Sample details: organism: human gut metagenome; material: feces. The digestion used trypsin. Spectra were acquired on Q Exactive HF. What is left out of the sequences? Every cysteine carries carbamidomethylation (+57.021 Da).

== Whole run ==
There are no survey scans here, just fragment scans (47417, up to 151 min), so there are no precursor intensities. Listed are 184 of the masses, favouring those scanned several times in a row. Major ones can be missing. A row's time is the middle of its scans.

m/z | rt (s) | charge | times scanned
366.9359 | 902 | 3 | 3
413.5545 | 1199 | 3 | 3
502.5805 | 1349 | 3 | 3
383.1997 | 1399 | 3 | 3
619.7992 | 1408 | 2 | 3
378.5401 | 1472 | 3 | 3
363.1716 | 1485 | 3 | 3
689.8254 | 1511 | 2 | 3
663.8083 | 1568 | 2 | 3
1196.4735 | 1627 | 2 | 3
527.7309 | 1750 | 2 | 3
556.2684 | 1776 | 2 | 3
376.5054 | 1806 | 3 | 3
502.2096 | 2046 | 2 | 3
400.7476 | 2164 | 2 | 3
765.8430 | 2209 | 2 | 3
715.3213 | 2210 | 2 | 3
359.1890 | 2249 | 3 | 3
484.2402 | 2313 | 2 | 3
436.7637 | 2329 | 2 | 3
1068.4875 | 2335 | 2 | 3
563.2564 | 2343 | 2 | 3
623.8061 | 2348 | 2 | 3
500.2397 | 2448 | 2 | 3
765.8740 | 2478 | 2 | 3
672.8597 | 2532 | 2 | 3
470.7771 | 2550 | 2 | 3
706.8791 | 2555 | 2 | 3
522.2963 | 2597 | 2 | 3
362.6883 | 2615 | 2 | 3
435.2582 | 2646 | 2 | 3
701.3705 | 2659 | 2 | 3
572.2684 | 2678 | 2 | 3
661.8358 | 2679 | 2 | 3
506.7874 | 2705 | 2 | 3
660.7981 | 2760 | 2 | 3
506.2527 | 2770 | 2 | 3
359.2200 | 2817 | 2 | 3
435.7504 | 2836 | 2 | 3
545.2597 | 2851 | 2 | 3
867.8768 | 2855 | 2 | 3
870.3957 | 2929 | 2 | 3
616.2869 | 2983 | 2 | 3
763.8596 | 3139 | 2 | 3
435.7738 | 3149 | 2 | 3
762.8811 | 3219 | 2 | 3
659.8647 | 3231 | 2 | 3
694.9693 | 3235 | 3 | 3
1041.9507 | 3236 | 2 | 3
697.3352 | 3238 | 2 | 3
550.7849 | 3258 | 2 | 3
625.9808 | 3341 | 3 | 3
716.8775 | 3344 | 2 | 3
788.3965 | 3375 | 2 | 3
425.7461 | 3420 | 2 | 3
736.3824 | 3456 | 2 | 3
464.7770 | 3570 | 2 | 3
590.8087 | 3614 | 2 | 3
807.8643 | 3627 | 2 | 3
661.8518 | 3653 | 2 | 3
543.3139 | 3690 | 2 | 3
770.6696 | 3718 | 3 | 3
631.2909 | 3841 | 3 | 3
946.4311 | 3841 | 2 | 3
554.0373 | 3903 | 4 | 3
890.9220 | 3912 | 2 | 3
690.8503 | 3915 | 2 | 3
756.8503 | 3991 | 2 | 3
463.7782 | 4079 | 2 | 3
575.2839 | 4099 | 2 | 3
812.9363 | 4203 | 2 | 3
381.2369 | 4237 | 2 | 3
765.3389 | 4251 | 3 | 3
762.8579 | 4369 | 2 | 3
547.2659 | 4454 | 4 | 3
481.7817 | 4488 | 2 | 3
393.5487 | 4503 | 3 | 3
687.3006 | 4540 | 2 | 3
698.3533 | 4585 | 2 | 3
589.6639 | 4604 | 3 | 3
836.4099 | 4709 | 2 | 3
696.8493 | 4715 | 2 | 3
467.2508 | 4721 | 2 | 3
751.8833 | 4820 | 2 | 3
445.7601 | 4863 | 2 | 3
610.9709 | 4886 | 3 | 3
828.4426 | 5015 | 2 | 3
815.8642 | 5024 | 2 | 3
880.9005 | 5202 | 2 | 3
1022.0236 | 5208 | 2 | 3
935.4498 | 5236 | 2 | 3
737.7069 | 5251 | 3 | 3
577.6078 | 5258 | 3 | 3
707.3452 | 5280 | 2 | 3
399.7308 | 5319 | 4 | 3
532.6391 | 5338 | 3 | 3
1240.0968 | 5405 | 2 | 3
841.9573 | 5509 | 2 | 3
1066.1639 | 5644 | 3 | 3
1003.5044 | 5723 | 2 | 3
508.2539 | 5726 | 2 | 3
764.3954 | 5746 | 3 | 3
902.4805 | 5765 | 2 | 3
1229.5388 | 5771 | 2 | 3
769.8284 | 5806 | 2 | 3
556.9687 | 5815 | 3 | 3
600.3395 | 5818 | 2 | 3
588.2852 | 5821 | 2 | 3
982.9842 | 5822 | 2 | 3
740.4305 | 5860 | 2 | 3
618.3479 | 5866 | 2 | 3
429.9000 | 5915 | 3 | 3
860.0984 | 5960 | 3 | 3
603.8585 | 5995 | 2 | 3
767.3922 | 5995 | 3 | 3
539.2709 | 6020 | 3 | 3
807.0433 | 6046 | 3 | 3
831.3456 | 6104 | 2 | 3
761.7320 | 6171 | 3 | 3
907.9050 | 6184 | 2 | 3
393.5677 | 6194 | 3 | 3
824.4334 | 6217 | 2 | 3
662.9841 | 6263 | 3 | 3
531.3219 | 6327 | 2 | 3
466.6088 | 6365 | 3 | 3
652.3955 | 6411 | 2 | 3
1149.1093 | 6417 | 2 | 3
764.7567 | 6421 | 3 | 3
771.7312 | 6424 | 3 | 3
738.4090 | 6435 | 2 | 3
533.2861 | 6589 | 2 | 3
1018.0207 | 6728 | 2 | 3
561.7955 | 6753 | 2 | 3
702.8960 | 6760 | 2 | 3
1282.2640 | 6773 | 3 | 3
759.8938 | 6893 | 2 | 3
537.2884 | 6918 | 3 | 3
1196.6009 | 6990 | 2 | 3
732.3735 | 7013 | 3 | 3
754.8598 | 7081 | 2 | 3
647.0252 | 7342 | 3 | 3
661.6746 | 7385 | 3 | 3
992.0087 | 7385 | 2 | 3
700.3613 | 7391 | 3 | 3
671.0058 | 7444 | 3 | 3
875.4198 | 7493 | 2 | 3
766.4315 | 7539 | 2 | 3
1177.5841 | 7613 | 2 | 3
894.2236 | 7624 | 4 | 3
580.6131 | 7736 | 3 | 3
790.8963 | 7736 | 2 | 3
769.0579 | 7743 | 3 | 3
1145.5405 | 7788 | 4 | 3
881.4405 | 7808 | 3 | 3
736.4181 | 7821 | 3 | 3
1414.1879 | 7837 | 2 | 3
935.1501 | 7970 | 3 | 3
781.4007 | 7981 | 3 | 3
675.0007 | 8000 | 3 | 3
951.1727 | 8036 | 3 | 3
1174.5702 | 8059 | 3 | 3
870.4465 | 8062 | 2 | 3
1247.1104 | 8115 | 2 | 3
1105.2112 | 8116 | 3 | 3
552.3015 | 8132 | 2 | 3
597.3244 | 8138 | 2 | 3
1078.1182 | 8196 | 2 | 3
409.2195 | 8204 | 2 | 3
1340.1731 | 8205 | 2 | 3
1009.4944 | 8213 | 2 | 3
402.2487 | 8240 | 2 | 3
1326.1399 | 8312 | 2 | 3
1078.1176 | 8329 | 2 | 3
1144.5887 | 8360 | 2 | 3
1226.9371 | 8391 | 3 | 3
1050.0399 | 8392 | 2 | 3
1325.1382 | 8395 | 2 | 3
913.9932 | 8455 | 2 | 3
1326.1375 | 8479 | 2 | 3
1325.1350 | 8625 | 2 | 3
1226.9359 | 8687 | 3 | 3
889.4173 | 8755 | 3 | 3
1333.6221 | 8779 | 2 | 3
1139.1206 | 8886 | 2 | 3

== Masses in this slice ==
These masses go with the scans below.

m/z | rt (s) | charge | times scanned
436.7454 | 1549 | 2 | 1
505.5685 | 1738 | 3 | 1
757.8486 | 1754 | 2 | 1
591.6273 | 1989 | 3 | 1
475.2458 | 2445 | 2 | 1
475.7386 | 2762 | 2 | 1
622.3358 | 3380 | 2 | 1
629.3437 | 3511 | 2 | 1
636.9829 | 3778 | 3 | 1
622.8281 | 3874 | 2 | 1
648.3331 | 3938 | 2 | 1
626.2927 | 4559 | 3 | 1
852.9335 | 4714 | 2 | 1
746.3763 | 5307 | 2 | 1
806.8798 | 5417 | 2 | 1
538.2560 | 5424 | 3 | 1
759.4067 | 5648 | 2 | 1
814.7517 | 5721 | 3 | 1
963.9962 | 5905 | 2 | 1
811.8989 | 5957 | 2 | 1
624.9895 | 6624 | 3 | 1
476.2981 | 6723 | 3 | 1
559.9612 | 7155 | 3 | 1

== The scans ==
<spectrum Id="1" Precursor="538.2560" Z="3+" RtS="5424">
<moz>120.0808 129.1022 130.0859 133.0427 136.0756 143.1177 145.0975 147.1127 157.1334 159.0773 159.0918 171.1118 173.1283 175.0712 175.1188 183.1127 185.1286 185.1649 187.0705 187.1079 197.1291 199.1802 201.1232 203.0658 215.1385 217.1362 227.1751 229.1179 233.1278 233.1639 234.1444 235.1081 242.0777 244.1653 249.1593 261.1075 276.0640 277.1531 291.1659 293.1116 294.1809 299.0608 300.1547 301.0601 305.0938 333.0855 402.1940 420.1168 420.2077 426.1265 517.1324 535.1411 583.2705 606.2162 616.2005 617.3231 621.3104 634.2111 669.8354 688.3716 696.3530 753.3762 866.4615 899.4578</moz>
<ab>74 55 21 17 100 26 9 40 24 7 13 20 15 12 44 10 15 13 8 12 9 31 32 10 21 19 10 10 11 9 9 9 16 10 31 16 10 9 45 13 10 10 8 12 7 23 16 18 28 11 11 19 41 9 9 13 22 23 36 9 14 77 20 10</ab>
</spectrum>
Ions assigned: 129.1022 y1-H2O | 130.0859 y1-NH3 | 133.0427 imm(C(cam)) | 136.0756 imm(Y) | 143.1177 int. IG-CO | 147.1127 y1 | 159.0773 int. EG-CO | 171.1118 int. IG | 175.0712 a2 | 187.0705 int. EG | 199.1802 int. II-CO | 203.0658 b2 | 227.1751 int. II | 234.1444 y2 | 242.0777 b3-H2O | 249.1593 int. LY-CO | 276.0640 int. CD | 277.1531 int. LY | 291.1659 y3 | 293.1116 int. YE | 333.0855 int. GCD | 402.1940 y4-H2O | 420.1168 b4 | 420.2077 y4 | 517.1324 b5-H2O | 535.1411 b5 | 583.2705 y5 | 606.2162 a6 | 616.2005 b6-H2O | 634.2111 b6 | 696.3530 y6 | 753.3762 y7 | 866.4615 y8
Proposed sequence: DSGCDVIIGLYEGSK (confidence 99%)

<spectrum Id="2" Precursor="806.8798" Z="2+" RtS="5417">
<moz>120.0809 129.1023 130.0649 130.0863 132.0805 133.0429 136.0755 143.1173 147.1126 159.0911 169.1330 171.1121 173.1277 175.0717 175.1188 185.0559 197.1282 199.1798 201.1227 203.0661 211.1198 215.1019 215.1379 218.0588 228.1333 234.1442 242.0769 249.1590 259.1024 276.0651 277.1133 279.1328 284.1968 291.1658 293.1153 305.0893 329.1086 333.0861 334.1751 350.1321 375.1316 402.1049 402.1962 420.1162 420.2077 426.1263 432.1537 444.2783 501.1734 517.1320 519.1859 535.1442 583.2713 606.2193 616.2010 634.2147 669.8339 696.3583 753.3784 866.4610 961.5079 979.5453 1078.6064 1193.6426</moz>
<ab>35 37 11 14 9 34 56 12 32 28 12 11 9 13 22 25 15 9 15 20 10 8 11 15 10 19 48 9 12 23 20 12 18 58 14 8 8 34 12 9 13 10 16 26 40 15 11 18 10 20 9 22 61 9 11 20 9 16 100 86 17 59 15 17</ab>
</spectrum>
Same neutral mass as scan 1, in a different charge state and at about the same time. Recurring here: that scan's y1, y2, y3, y4, y5, y6, y7 and y8.
Ions assigned: 129.1023 y1-H2O | 130.0863 y1-NH3 | 133.0429 imm(C(cam)) | 136.0755 imm(Y) | 143.1173 int. IG-CO | 147.1126 y1 | 171.1121 int. IG | 175.0717 a2 | 185.0559 b2-H2O | 203.0661 b2 | 215.1019 int. DV | 218.0588 int. GC | 234.1442 y2 | 242.0769 b3-H2O | 276.0651 int. CD | 284.1968 int. IIG | 291.1658 y3 | 293.1153 int. YE | 305.0893 int. SGC | 333.0861 int. GCD | 334.1751 int. GLY | 350.1321 int. YEG | 375.1316 int. CDV | 402.1049 b4-H2O | 402.1962 y4-H2O | 420.1162 b4 | 420.2077 y4 | 432.1537 int. GCDV | 517.1320 b5-H2O | 535.1442 b5 | 583.2713 y5 | 606.2193 a6 | 616.2010 b6-H2O | 634.2147 b6 | 696.3583 y6 | 753.3784 y7 | 866.4610 y8 | 979.5453 y9 | 1078.6064 y10 | 1193.6426 y11
Proposed sequence: DSGCDVIIGLYEGSK (confidence 99%)

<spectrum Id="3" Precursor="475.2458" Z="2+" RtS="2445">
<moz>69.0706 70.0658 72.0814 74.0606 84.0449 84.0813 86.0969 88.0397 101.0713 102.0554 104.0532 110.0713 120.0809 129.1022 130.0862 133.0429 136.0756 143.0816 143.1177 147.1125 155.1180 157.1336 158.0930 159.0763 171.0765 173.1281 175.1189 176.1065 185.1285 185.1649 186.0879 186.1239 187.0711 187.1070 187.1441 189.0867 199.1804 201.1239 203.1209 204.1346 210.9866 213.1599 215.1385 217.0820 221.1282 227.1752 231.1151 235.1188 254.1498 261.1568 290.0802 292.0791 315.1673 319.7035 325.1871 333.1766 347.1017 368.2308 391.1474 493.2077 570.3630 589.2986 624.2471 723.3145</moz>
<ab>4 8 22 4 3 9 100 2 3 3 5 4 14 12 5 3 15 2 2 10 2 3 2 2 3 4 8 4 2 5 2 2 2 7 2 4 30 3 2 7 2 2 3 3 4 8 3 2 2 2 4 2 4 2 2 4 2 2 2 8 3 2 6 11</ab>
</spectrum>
Ions assigned: 72.0814 imm(V) | 84.0449 imm(E-H2O) | 84.0813 imm(K-NH3) | 86.0969 imm(L/I) | 102.0554 imm(E) | 104.0532 imm(M) | 129.1022 y1-H2O | 130.0862 y1-NH3 | 133.0429 imm(C(cam)) | 147.1125 y1 | 159.0763 int. EG-CO | 185.1649 int. IV-CO | 186.1239 y2-H2O | 187.0711 int. EG | 187.1070 y2-NH3 | 199.1804 a2 | 203.1209 int. VM-CO | 204.1346 y2 | 213.1599 int. IV | 227.1752 b2 | 231.1151 int. VM | 290.0802 int. CE | 292.0791 int. MC | 315.1673 y3-H2O | 333.1766 y3 | 347.1017 int. CEG | 391.1474 int. VMC | 493.2077 y4 | 624.2471 y5 | 723.3145 y6
Proposed sequence: IIVMCEGK (confidence 99%)

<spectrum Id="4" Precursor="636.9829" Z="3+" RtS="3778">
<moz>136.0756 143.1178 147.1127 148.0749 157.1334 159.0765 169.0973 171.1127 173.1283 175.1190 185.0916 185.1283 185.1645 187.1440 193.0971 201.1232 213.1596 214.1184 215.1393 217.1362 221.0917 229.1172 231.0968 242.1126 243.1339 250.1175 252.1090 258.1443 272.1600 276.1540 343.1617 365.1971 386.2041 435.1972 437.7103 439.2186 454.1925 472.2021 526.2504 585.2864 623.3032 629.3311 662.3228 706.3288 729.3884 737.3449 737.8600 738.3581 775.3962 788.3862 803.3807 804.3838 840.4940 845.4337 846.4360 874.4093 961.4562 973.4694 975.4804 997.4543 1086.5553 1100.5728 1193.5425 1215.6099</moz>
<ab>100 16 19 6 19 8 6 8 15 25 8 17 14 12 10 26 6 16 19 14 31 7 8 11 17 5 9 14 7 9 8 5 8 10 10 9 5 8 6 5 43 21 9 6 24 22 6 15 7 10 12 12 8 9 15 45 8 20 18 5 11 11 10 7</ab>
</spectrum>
Ions assigned: -
Proposed sequence: no confident match

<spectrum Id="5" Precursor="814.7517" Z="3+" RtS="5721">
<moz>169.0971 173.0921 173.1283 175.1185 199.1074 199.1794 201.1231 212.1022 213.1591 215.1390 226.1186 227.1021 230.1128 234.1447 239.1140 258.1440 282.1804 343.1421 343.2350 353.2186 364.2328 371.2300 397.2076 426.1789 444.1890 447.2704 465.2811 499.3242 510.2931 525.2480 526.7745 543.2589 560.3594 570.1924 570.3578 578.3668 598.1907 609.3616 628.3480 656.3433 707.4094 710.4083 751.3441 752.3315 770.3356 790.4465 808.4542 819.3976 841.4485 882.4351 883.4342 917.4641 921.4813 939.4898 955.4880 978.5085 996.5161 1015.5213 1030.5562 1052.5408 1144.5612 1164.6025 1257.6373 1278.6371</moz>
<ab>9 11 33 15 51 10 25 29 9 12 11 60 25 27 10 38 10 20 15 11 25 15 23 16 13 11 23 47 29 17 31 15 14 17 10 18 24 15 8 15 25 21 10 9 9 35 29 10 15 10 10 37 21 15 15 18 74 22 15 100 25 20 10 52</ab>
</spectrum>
Ions assigned: 169.0971 int. PA | 173.1283 int. TV-CO | 199.1074 y3^2 | 199.1794 a2 | 201.1231 int. TV | 212.1022 int. PN | 213.1591 int. VL | 215.1390 int. TL | 226.1186 int. GPA | 227.1021 int. PE | 234.1447 y2 | 239.1140 int. HT | 343.1421 int. PNM | 364.2328 b3 | 397.2076 y3 | 444.1890 int. PNMT | 447.2704 b4-H2O | 465.2811 b4 | 510.2931 y4 | 526.7745 y9^2 | 543.2589 int. PNMTV | 560.3594 b5-H2O | 578.3668 b5 | 609.3616 y5 | 656.3433 int. PNMTVL | 707.4094 b6 | 710.4083 y6 | 790.4465 b7-H2O | 808.4542 b7 | 841.4485 y7 | 921.4813 b8-H2O | 939.4898 b8 | 955.4880 y8 | 978.5085 b9-H2O | 996.5161 b9 | 1052.5408 y9 | 1164.6025 b11 | 1278.6371 y11
Proposed sequence: ILHTLETMGPAPEPNMTVLYSK (confidence 99%)

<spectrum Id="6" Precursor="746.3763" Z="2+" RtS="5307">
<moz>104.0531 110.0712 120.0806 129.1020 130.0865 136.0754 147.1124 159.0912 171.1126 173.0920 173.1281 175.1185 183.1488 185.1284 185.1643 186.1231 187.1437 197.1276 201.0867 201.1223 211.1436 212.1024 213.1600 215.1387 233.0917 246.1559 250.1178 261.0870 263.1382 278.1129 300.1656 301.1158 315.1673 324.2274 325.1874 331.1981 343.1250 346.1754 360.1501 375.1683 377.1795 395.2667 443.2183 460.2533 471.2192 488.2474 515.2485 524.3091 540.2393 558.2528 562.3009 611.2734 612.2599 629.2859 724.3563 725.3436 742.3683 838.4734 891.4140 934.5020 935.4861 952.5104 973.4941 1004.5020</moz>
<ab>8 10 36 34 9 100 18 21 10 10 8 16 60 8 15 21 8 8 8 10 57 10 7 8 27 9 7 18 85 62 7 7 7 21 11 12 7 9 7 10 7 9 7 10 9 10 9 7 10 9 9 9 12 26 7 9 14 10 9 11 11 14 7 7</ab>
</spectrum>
Ions assigned: 120.0806 imm(F) | 136.0754 imm(Y) | 250.1178 a2 | 261.0870 b2-NH3 | 263.1382 y2 | 278.1129 b2 | 300.1656 int. GKN | 315.1673 int. EGK | 324.2274 int. PLL | 325.1874 int. NPL | 346.1754 y6^2 | 360.1501 y3-NH3 | 375.1683 b3 | 377.1795 y3 | 395.2667 int. PLLA | 460.2533 a4 | 471.2192 b4-NH3 | 488.2474 b4 | 524.3091 int. PLLAE | 562.3009 y5 | 891.4140 y8 | 1004.5020 y9
Proposed sequence: YNPLLAEEGKNPF (confidence 99%)

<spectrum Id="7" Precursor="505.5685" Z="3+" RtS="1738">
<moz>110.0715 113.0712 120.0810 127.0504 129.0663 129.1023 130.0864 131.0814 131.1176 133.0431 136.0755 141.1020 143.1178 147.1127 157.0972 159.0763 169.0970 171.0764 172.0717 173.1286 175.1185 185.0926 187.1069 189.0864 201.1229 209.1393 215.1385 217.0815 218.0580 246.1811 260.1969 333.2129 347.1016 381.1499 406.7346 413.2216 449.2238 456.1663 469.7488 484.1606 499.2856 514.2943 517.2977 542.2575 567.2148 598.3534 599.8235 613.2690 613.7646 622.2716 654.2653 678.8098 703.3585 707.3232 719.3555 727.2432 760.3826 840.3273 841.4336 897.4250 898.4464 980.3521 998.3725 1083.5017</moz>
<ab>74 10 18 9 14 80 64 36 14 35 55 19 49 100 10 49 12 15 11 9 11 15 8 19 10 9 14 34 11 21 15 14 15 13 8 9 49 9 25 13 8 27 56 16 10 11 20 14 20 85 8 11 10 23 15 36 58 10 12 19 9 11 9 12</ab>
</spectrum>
Ions assigned: 110.0715 imm(H) | 129.1023 y1-H2O | 130.0864 y1-NH3 | 131.0814 a2 | 133.0431 imm(C(cam)) | 147.1127 y1 | 157.0972 int. PS-CO | 159.0763 b2 | 169.0970 int. SV-H2O | 185.0926 int. PS | 187.1069 int. SV | 218.0580 int. CG | 246.1811 y2 | 333.2129 y3 | 347.1016 int. CGE | 381.1499 int. GEHG | 449.2238 y9^2 | 484.1606 int. CGEH | 499.2856 y5-H2O | 517.2977 y5 | 542.2575 y11^2 | 613.2690 y12-H2O^2 | 613.7646 y12-NH3^2 | 622.2716 y12^2 | 678.8098 y13^2 | 703.3585 y7 | 707.3232 y14^2 | 760.3826 y8 | 1083.5017 y11
Proposed sequence: TGICGEHGGEPSSVK (confidence 99%)

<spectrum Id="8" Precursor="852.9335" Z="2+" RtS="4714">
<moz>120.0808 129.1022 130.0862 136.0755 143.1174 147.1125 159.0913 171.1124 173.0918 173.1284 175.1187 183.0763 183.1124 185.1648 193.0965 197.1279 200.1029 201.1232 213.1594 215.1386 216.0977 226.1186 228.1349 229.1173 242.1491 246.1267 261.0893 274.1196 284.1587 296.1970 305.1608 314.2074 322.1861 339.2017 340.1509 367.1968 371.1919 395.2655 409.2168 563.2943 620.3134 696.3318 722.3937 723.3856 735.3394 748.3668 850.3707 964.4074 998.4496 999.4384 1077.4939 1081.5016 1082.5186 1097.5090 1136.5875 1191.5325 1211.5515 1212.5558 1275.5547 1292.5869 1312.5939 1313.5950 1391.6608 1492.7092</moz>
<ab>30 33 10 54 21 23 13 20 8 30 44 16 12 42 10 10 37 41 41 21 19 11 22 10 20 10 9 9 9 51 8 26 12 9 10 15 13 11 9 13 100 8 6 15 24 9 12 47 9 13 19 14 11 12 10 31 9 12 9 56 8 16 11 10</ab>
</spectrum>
Ions assigned: 120.0808 imm(F) | 173.1284 int. TV-CO | 175.1187 y1 | 183.1124 int. TV-H2O | 185.1648 a2 | 197.1279 int. IT-H2O | 201.1232 int. TV | 213.1594 b2 | 215.1386 int. IT | 216.0977 int. TN | 228.1349 int. NL | 296.1970 b3-H2O | 305.1608 y2-NH3 | 314.2074 b3 | 322.1861 y2 | 395.2655 b4-H2O | 409.2168 y3 | 563.2943 y5 | 620.3134 y6 | 696.3318 y13^2 | 735.3394 y7 | 850.3707 y8 | 964.4074 y9 | 1077.4939 y10 | 1191.5325 y11 | 1275.5547 y12-NH3 | 1292.5869 y12 | 1391.6608 y13 | 1492.7092 y14
Proposed sequence: VITVTNLNDS[+27.9949]GPGSFR (confidence 90%)

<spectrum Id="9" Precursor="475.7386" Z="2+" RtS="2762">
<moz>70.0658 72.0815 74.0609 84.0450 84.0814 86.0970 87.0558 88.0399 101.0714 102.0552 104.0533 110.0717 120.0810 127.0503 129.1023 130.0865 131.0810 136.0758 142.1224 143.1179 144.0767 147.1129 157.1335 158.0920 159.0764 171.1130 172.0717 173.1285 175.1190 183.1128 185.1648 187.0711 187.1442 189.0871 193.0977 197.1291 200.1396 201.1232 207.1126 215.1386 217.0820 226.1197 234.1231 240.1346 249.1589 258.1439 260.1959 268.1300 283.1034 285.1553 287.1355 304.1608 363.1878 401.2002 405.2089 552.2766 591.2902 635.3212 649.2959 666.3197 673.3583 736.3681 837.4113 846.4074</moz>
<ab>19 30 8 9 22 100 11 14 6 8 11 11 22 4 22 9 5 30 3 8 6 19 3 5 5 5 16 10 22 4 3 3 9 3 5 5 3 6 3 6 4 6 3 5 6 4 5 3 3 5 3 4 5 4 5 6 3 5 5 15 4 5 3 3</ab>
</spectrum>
Ions assigned: 74.0609 imm(T) | 84.0450 imm(E-H2O) | 86.0970 imm(L/I) | 87.0558 a1 | 102.0552 imm(E) | 120.0810 imm(F) | 144.0767 a2 | 158.0920 y1-NH3 | 172.0717 b2 | 175.1190 y1 | 268.1300 b3-NH3 | 285.1553 b3 | 287.1355 y2-NH3 | 304.1608 y2 | 405.2089 y3 | 552.2766 y4 | 649.2959 y5-NH3 | 666.3197 y5
Proposed sequence: NGLNFTER (confidence 99%)

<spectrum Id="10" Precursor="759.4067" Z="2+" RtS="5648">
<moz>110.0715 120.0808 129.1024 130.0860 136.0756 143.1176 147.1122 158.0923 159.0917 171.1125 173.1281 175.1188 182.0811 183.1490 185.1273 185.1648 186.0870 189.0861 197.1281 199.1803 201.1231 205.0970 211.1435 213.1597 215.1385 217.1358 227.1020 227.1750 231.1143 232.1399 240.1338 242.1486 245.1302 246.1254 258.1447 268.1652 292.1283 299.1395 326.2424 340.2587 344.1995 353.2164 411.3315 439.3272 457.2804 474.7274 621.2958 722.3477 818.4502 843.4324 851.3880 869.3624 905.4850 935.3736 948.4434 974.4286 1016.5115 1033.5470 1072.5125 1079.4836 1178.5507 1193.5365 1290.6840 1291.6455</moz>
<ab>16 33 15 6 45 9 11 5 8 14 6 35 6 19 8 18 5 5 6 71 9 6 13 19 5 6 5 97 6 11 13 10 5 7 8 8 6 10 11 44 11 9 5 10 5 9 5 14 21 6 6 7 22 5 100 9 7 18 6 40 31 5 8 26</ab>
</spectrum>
Ions assigned: 158.0923 y1-NH3 | 173.1281 int. SI-CO | 175.1188 y1 | 185.1648 int. IV-CO | 199.1803 a2 | 201.1231 int. SI | 213.1597 int. IV | 227.1750 b2 | 231.1143 int. VM | 326.2424 int. IIV | 340.2587 b3 | 344.1995 int. IVM | 411.3315 a4 | 439.3272 b4 | 457.2804 int. IIVM | 474.7274 y8^2 | 851.3880 y7 | 948.4434 y8 | 1079.4836 y9 | 1178.5507 y10 | 1291.6455 y11
Proposed sequence: LIIVMPDTMSIER (confidence 90%)
Another precursor seems to contribute: LLGSIQSPITNFAR (2+), giving 818.4502 y7 | 905.4850 y8 | 1033.5470 y9 | 1290.6840 y12

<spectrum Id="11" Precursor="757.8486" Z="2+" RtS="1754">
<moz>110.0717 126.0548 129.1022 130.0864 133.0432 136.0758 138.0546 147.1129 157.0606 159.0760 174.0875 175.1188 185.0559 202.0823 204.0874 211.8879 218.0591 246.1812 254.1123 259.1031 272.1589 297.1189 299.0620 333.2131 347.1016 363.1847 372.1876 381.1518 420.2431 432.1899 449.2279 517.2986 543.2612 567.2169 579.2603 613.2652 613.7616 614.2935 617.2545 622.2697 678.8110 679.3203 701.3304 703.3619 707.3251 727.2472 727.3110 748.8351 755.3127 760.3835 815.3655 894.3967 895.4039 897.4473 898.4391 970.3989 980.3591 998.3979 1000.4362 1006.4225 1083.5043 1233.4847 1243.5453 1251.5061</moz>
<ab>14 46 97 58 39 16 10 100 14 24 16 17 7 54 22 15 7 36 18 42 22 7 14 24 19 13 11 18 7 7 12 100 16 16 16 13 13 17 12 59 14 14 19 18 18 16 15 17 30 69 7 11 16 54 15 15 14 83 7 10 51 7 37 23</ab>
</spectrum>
The same neutral mass as scan 7, in a different charge state and at about the same time. Recurring here: that scan's y5, y7, y8, y9^2, y11, y12^2, y13^2 and y14^2.
Ions assigned: 110.0717 imm(H) | 129.1022 y1-H2O | 130.0864 y1-NH3 | 133.0432 imm(C(cam)) | 147.1129 y1 | 159.0760 b2 | 218.0591 int. CG | 246.1812 y2 | 272.1589 b3 | 333.2131 y3 | 347.1016 int. CGE | 381.1518 int. GEHG | 420.2431 y4 | 432.1899 b4 | 449.2279 y9^2 | 517.2986 y5 | 613.2652 y12-H2O^2 | 613.7616 y12-NH3^2 | 622.2697 y12^2 | 678.8110 y13^2 | 703.3619 y7 | 707.3251 y14^2 | 748.8351 prec-H2O^2 | 755.3127 b7 | 760.3835 y8 | 897.4473 y9 | 970.3989 a10 | 998.3979 b10 | 1083.5043 y11 | 1243.5453 y12 | 1251.5061 b13-H2O
Proposed sequence: TGICGEHGGEPSSVK (confidence 99%)

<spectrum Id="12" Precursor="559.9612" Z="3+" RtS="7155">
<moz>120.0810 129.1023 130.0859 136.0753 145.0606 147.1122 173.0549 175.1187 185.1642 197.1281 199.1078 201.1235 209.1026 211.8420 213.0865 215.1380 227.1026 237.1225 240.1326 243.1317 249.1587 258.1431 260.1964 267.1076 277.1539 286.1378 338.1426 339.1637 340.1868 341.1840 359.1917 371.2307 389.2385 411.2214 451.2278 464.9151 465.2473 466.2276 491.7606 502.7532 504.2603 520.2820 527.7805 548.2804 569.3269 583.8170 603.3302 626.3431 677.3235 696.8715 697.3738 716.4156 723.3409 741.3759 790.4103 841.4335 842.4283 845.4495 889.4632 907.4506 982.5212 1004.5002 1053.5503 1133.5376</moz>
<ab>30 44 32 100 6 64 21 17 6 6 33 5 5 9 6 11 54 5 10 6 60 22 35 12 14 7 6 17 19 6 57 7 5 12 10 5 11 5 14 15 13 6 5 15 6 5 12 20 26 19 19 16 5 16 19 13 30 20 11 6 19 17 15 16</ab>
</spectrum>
Ions assigned: 129.1023 y1-H2O | 130.0859 y1-NH3 | 145.0606 a2 | 147.1122 y1 | 173.0549 b2 | 258.1431 a3 | 260.1964 y2 | 286.1378 b3 | 338.1426 int. AHE | 340.1868 int. LPE | 371.2307 y3-H2O | 389.2385 y3 | 411.2214 int. PELA | 451.2278 int. ELAH | 464.9151 y12^3 | 491.7606 y8^2 | 504.2603 y4 | 548.2804 int. PELAH | 583.8170 y10^2 | 603.3302 y5 | 677.3235 int. PELAHE | 696.8715 y12^2 | 697.3738 y12^2+i | 716.4156 y6 | 845.4495 y7 | 982.5212 y8 | 1053.5503 y9
Proposed sequence: DGLPELAHEIVDELK (confidence 99%)

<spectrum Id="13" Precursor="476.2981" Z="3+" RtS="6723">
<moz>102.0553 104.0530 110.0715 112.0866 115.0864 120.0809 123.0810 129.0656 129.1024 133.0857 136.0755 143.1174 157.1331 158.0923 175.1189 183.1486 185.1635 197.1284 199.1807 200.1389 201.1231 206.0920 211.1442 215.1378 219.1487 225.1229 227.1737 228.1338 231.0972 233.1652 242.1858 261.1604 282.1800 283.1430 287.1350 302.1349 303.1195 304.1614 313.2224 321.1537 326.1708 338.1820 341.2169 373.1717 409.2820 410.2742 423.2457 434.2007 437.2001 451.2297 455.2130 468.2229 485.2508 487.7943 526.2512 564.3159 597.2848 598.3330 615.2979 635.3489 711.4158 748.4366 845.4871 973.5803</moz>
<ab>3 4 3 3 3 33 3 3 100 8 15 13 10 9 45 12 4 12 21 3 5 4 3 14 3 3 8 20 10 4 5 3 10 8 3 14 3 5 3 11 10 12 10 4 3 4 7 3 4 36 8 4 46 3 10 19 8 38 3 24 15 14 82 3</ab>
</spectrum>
Ions assigned: 102.0553 imm(E) | 112.0866 imm(R-NH3) | 120.0809 imm(F) | 158.0923 y1-NH3 | 175.1189 y1 | 200.1389 a3 | 228.1338 b3 | 282.1800 int. PLA | 287.1350 y2-NH3 | 304.1614 y2 | 313.2224 a4 | 341.2169 b4 | 410.2742 int. KPLA | 423.2457 y7^2 | 434.2007 y3-NH3 | 451.2297 y3 | 564.3159 y4 | 635.3489 y5 | 748.4366 y6 | 845.4871 y7 | 973.5803 y8
Proposed sequence: GGILLKPLAIFER (confidence 99%)
Another precursor seems to contribute: EITEAAVLLFYR (3+), giving 338.1820 y2 | 485.2508 y3 | 598.3330 y4 | 615.2979 b6 | 711.4158 y5

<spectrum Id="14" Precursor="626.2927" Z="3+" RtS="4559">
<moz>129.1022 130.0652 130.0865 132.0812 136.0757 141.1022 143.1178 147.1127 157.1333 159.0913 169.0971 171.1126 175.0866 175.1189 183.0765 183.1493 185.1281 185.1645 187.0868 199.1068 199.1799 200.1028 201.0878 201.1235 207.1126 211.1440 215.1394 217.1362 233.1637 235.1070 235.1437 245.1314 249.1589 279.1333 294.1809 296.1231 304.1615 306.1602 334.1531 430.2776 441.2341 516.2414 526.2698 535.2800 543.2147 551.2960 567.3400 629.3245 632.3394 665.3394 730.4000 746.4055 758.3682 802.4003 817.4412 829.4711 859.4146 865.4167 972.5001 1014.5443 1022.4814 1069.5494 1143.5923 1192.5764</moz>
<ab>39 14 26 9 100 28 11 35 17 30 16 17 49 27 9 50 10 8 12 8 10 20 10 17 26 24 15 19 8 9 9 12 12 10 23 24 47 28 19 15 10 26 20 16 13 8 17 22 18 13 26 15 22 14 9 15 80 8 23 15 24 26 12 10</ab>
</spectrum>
Ions assigned: 129.1022 y1-H2O | 130.0865 y1-NH3 | 136.0757 imm(Y) | 141.1022 a2 | 147.1127 y1 | 159.0913 imm(W) | 169.0971 b2 | 294.1809 y2 | 551.2960 y4 | 665.3394 y5 | 802.4003 y6 | 1022.4814 y8
Proposed sequence: APTDNDAGIGYHNAWFK (confidence 98%)

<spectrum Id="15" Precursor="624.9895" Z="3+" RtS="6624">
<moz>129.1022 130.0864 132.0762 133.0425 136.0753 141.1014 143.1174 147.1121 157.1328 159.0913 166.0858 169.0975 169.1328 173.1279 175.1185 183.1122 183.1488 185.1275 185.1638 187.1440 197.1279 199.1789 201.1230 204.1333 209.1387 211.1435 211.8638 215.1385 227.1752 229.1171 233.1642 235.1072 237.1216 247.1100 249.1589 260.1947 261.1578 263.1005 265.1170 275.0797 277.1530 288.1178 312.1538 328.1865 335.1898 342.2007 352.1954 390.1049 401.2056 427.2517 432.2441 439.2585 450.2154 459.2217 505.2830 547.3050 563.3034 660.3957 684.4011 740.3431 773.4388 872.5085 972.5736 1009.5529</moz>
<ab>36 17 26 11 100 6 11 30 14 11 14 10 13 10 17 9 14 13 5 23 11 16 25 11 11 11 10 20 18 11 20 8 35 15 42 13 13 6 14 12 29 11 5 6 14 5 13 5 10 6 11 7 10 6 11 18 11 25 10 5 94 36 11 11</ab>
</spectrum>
Ions assigned: 129.1022 y1-H2O | 130.0864 y1-NH3 | 133.0425 imm(C(cam)) | 147.1121 y1 | 159.0913 y3-H2O^2 | 275.0797 b2 | 335.1898 y3 | 342.2007 int. LLD | 352.1954 int. TIH | 390.1049 b3 | 450.2154 y4 | 505.2830 y9^2 | 563.3034 y5 | 773.4388 y7 | 872.5085 y8 | 1009.5529 y9
Proposed sequence: NCDFITIHVPLLDSTK (confidence 99%)

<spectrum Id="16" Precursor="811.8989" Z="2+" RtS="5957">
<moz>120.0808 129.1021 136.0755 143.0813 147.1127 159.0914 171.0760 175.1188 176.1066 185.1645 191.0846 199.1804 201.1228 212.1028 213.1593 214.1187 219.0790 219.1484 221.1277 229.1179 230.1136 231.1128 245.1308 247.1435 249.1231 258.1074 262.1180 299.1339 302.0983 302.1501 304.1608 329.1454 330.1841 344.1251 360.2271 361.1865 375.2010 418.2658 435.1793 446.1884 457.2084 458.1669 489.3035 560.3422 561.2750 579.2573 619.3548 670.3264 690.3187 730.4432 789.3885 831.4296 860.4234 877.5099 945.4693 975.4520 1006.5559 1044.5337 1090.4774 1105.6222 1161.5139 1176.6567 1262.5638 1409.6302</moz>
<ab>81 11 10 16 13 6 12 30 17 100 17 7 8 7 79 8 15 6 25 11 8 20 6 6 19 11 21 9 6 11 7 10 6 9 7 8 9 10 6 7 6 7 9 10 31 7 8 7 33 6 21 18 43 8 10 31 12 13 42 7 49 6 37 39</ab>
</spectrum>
Ions assigned: 120.0808 imm(F) | 159.0914 imm(W) | 175.1188 y1 | 185.1645 a2 | 201.1228 int. VE-CO | 213.1593 b2 | 219.1484 int. VF-CO | 221.1277 int. FT-CO | 229.1179 int. VE | 231.1128 int. FT-H2O | 247.1435 int. VF | 249.1231 int. FT | 302.0983 int. ADD | 304.1608 y2 | 360.2271 b3 | 375.2010 y3 | 561.2750 y4 | 690.3187 y5 | 789.3885 y6 | 860.4234 y7 | 975.4520 y8 | 1090.4774 y9 | 1161.5139 y10 | 1262.5638 y11 | 1409.6302 y12
Proposed sequence: IVFTADDAVEWAER at M+1 (confidence 90%)

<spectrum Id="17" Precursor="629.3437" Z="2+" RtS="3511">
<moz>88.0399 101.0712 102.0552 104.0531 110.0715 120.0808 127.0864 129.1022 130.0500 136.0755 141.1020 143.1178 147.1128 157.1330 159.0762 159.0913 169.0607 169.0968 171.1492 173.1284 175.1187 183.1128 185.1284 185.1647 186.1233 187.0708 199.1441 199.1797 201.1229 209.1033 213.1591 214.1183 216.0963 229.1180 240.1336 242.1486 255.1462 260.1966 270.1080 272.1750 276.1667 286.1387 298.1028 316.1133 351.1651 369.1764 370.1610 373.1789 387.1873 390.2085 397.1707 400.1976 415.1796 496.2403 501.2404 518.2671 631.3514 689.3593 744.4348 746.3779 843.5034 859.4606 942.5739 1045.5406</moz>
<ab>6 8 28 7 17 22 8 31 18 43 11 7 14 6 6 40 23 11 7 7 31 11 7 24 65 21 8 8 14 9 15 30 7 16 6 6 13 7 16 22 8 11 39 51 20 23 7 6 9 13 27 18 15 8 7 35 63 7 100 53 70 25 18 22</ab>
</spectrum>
Ions assigned: -
Proposed sequence: no reliable match

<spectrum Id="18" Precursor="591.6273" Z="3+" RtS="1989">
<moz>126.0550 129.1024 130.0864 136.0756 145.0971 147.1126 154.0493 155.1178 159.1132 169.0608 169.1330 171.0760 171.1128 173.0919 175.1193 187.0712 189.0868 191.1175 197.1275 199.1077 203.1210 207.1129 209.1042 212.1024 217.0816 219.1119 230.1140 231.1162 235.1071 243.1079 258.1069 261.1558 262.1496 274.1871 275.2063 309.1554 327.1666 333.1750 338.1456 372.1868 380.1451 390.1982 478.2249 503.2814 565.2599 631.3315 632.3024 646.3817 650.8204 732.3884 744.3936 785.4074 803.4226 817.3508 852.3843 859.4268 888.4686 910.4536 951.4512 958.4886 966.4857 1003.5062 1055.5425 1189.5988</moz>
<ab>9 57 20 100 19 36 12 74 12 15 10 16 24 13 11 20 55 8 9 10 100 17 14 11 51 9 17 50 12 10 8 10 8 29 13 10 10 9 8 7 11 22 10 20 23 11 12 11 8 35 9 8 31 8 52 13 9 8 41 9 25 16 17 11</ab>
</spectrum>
Ions assigned: 129.1024 y1-H2O | 130.0864 y1-NH3 | 147.1126 y1 | 169.0608 b2-H2O | 187.0712 b2 | 230.1140 a3 | 258.1069 b3 | 275.2063 y2 | 646.3817 y5 | 650.8204 y11-NH3^2 | 888.4686 y7 | 1003.5062 y8 | 1189.5988 y10
Proposed sequence: EGAPTQSVDNQEEIKK (confidence 90%)

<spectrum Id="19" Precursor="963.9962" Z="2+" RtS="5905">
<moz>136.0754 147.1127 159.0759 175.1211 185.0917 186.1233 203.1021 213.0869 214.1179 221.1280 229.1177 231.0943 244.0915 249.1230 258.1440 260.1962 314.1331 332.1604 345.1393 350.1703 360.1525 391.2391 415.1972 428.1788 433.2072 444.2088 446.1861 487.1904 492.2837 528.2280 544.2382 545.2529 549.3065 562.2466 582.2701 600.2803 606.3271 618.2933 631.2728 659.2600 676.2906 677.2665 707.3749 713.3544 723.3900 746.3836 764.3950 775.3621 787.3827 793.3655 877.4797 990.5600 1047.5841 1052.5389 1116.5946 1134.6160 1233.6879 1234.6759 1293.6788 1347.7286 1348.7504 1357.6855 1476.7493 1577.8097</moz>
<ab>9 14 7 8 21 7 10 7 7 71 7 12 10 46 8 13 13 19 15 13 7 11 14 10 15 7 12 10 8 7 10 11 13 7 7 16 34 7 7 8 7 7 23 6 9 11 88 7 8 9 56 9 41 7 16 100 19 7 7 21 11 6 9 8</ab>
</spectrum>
Ions assigned: 147.1127 y1 | 159.0759 int. GT | 185.0917 int. TT-H2O | 186.1233 int. NV-CO | 203.1021 int. TT | 214.1179 int. NV | 221.1280 a2 | 244.0915 int. EN | 249.1230 b2 | 258.1440 int. SGI | 260.1962 y2 | 332.1604 b3-H2O | 345.1393 int. TEN | 350.1703 b3 | 391.2391 y3 | 433.2072 b4-H2O | 444.2088 int. TENV | 446.1861 int. TTEN | 492.2837 y4 | 549.3065 y5 | 562.2466 b5-H2O | 606.3271 y6 | 676.2906 b6-H2O | 707.3749 y7 | 746.3836 y8-H2O | 764.3950 y8 | 775.3621 b7-H2O | 793.3655 b7 | 877.4797 y9 | 990.5600 y10 | 1047.5841 y11 | 1134.6160 y12 | 1233.6879 y13 | 1347.7286 y14 | 1577.8097 y16
Proposed sequence: TFTTENVSGIIGTGGTMLK (confidence 99%)

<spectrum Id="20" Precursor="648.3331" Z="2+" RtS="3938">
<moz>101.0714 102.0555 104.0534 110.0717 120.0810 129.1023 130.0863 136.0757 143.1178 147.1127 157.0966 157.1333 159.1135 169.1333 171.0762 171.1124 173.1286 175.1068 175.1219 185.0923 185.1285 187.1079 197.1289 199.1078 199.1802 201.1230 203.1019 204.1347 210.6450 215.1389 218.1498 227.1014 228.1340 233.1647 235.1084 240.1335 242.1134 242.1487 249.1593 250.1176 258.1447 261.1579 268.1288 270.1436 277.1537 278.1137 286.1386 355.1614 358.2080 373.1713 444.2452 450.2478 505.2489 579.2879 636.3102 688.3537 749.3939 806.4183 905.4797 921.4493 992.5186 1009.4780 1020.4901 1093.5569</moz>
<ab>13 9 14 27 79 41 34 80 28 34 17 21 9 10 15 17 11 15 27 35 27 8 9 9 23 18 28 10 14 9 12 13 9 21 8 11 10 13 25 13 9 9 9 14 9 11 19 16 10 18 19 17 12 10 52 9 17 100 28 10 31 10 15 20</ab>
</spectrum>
Ions assigned: 102.0555 imm(E) | 120.0810 imm(F) | 175.1068 a2 | 175.1219 y1 | 185.0923 b2-H2O | 203.1019 b2 | 228.1340 int. GLG | 286.1386 b3-H2O | 373.1713 b4-H2O | 444.2452 y9-H2O^2 | 450.2478 y4 | 579.2879 y5 | 636.3102 y6 | 749.3939 y7 | 806.4183 y8 | 905.4797 y9 | 992.5186 y10 | 1093.5569 y11
Proposed sequence: TTTSVGLGEAFGR (confidence 99%)

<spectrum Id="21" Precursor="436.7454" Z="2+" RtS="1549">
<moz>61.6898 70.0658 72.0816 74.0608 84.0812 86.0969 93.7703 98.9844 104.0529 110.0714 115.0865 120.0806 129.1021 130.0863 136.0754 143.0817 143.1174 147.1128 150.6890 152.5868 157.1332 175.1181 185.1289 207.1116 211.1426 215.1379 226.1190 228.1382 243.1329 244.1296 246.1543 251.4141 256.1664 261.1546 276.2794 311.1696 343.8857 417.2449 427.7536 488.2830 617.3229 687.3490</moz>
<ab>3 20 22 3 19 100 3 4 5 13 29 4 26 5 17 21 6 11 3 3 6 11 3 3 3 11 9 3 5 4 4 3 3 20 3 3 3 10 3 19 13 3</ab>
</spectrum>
Ions assigned: 72.0816 imm(V) | 84.0812 imm(K-NH3) | 86.0969 imm(L/I) | 115.0865 a2 | 129.1021 y1-H2O | 130.0863 y1-NH3 | 143.0817 b2 | 147.1128 y1 | 157.1332 int. AL-CO | 185.1289 int. AL | 215.1379 int. LE-CO | 243.1329 int. LE | 244.1296 y2-NH3 | 256.1664 b3 | 261.1546 y2 | 417.2449 y4 | 488.2830 y5 | 617.3229 y6
Proposed sequence: AALEAGVNK (confidence 99%)

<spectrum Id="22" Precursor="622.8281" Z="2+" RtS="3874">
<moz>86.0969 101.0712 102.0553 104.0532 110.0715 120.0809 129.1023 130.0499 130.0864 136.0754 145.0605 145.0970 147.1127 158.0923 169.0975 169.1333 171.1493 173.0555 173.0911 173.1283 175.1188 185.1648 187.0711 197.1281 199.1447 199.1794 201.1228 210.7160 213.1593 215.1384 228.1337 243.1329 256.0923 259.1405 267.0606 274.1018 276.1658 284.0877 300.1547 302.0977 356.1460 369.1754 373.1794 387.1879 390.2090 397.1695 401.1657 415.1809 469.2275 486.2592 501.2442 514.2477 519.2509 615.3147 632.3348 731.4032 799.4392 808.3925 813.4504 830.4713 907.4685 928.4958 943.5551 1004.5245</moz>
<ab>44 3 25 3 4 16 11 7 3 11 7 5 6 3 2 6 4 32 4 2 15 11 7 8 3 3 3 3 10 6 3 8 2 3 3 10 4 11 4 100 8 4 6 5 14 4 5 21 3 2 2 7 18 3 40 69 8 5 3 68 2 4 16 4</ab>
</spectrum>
Ions assigned: 86.0969 imm(L/I) | 102.0553 a1 | 145.0605 int. GD-CO | 158.0923 y1-NH3 | 173.0555 int. GD | 175.1188 y1 | 185.1648 int. VL-CO | 187.0711 b2 | 213.1593 int. VL | 215.1384 int. LQ[+0.9840]-CO | 243.1329 int. LQ[+0.9840] | 259.1405 y2-NH3 | 274.1018 a3 | 276.1658 y2 | 284.0877 b3-H2O | 302.0977 b3 | 373.1794 y3-NH3 | 390.2090 y3 | 401.1657 b4 | 501.2442 y4-H2O | 514.2477 b5 | 519.2509 y4 | 615.3147 y5-NH3 | 632.3348 y5 | 731.4032 y6 | 943.5551 y8
Proposed sequence: EGDVLVLQ[+0.9840]NTR (confidence 45%) or EGDVVLLQ[+0.9840]NTR (confidence 30%)

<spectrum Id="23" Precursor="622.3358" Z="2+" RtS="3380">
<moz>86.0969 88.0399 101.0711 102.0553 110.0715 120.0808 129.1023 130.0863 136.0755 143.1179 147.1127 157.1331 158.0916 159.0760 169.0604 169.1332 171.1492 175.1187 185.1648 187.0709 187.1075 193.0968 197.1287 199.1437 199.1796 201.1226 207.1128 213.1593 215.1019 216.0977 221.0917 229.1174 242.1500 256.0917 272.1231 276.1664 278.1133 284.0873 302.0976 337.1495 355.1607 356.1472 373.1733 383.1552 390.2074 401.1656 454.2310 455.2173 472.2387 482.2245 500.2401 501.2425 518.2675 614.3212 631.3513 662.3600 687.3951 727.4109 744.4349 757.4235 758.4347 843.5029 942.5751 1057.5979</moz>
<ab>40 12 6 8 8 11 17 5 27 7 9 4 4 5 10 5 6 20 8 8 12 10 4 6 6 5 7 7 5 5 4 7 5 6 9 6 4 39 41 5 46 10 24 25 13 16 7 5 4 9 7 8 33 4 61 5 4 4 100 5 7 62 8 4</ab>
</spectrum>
Ions assigned: 86.0969 imm(L/I) | 88.0399 imm(D) | 101.0711 imm(Q) | 102.0553 a1 | 158.0916 y1-NH3 | 159.0760 a2 | 169.0604 b2-H2O | 171.1492 int. VV-CO | 175.1187 y1 | 185.1648 int. VL-CO | 187.0709 b2 | 187.1075 int. DV-CO | 199.1437 int. VV | 213.1593 int. VL | 215.1019 int. DV | 216.0977 int. NT | 242.1500 int. LQ | 272.1231 int. GDV | 276.1664 y2 | 284.0873 b3-H2O | 302.0976 b3 | 373.1733 a4 | 383.1552 b4-H2O | 390.2074 y3 | 401.1656 b4 | 482.2245 b5-H2O | 501.2425 y4-NH3 | 518.2675 y4 | 614.3212 y5-NH3 | 631.3513 y5 | 727.4109 y6-NH3 | 744.4349 y6 | 843.5029 y7 | 942.5751 y8 | 1057.5979 y9
Proposed sequence: EGDVVLLQNTR (confidence 99%)

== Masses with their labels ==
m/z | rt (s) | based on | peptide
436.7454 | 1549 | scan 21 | AALEAGVNK
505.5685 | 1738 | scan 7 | TGICGEHGGEPSSVK
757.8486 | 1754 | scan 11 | TGICGEHGGEPSSVK
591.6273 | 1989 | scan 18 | EGAPTQSVDNQEEIKK
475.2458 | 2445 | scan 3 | IIVMCEGK
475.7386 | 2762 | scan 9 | NGLNFTER
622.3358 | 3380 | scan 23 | EGDVVLLQNTR
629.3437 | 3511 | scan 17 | no label
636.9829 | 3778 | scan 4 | no label
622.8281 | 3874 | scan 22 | EGDVLVLQ[+0.9840]NTR (only a guess)
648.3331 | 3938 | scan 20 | TTTSVGLGEAFGR
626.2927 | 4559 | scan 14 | APTDNDAGIGYHNAWFK
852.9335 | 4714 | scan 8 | VITVTNLNDS[+27.9949]GPGSFR
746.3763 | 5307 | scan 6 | YNPLLAEEGKNPF
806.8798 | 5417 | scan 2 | DSGCDVIIGLYEGSK
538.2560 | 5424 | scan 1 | DSGCDVIIGLYEGSK
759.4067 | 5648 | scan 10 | LIIVMPDTMSIER
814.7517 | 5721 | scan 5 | ILHTLETMGPAPEPNMTVLYSK
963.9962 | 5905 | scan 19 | TFTTENVSGIIGTGGTMLK
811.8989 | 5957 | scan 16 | IVFTADDAVEWAER at M+1
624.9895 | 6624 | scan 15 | NCDFITIHVPLLDSTK
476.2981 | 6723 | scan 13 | GGILLKPLAIFER
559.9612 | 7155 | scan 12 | DGLPELAHEIVDELK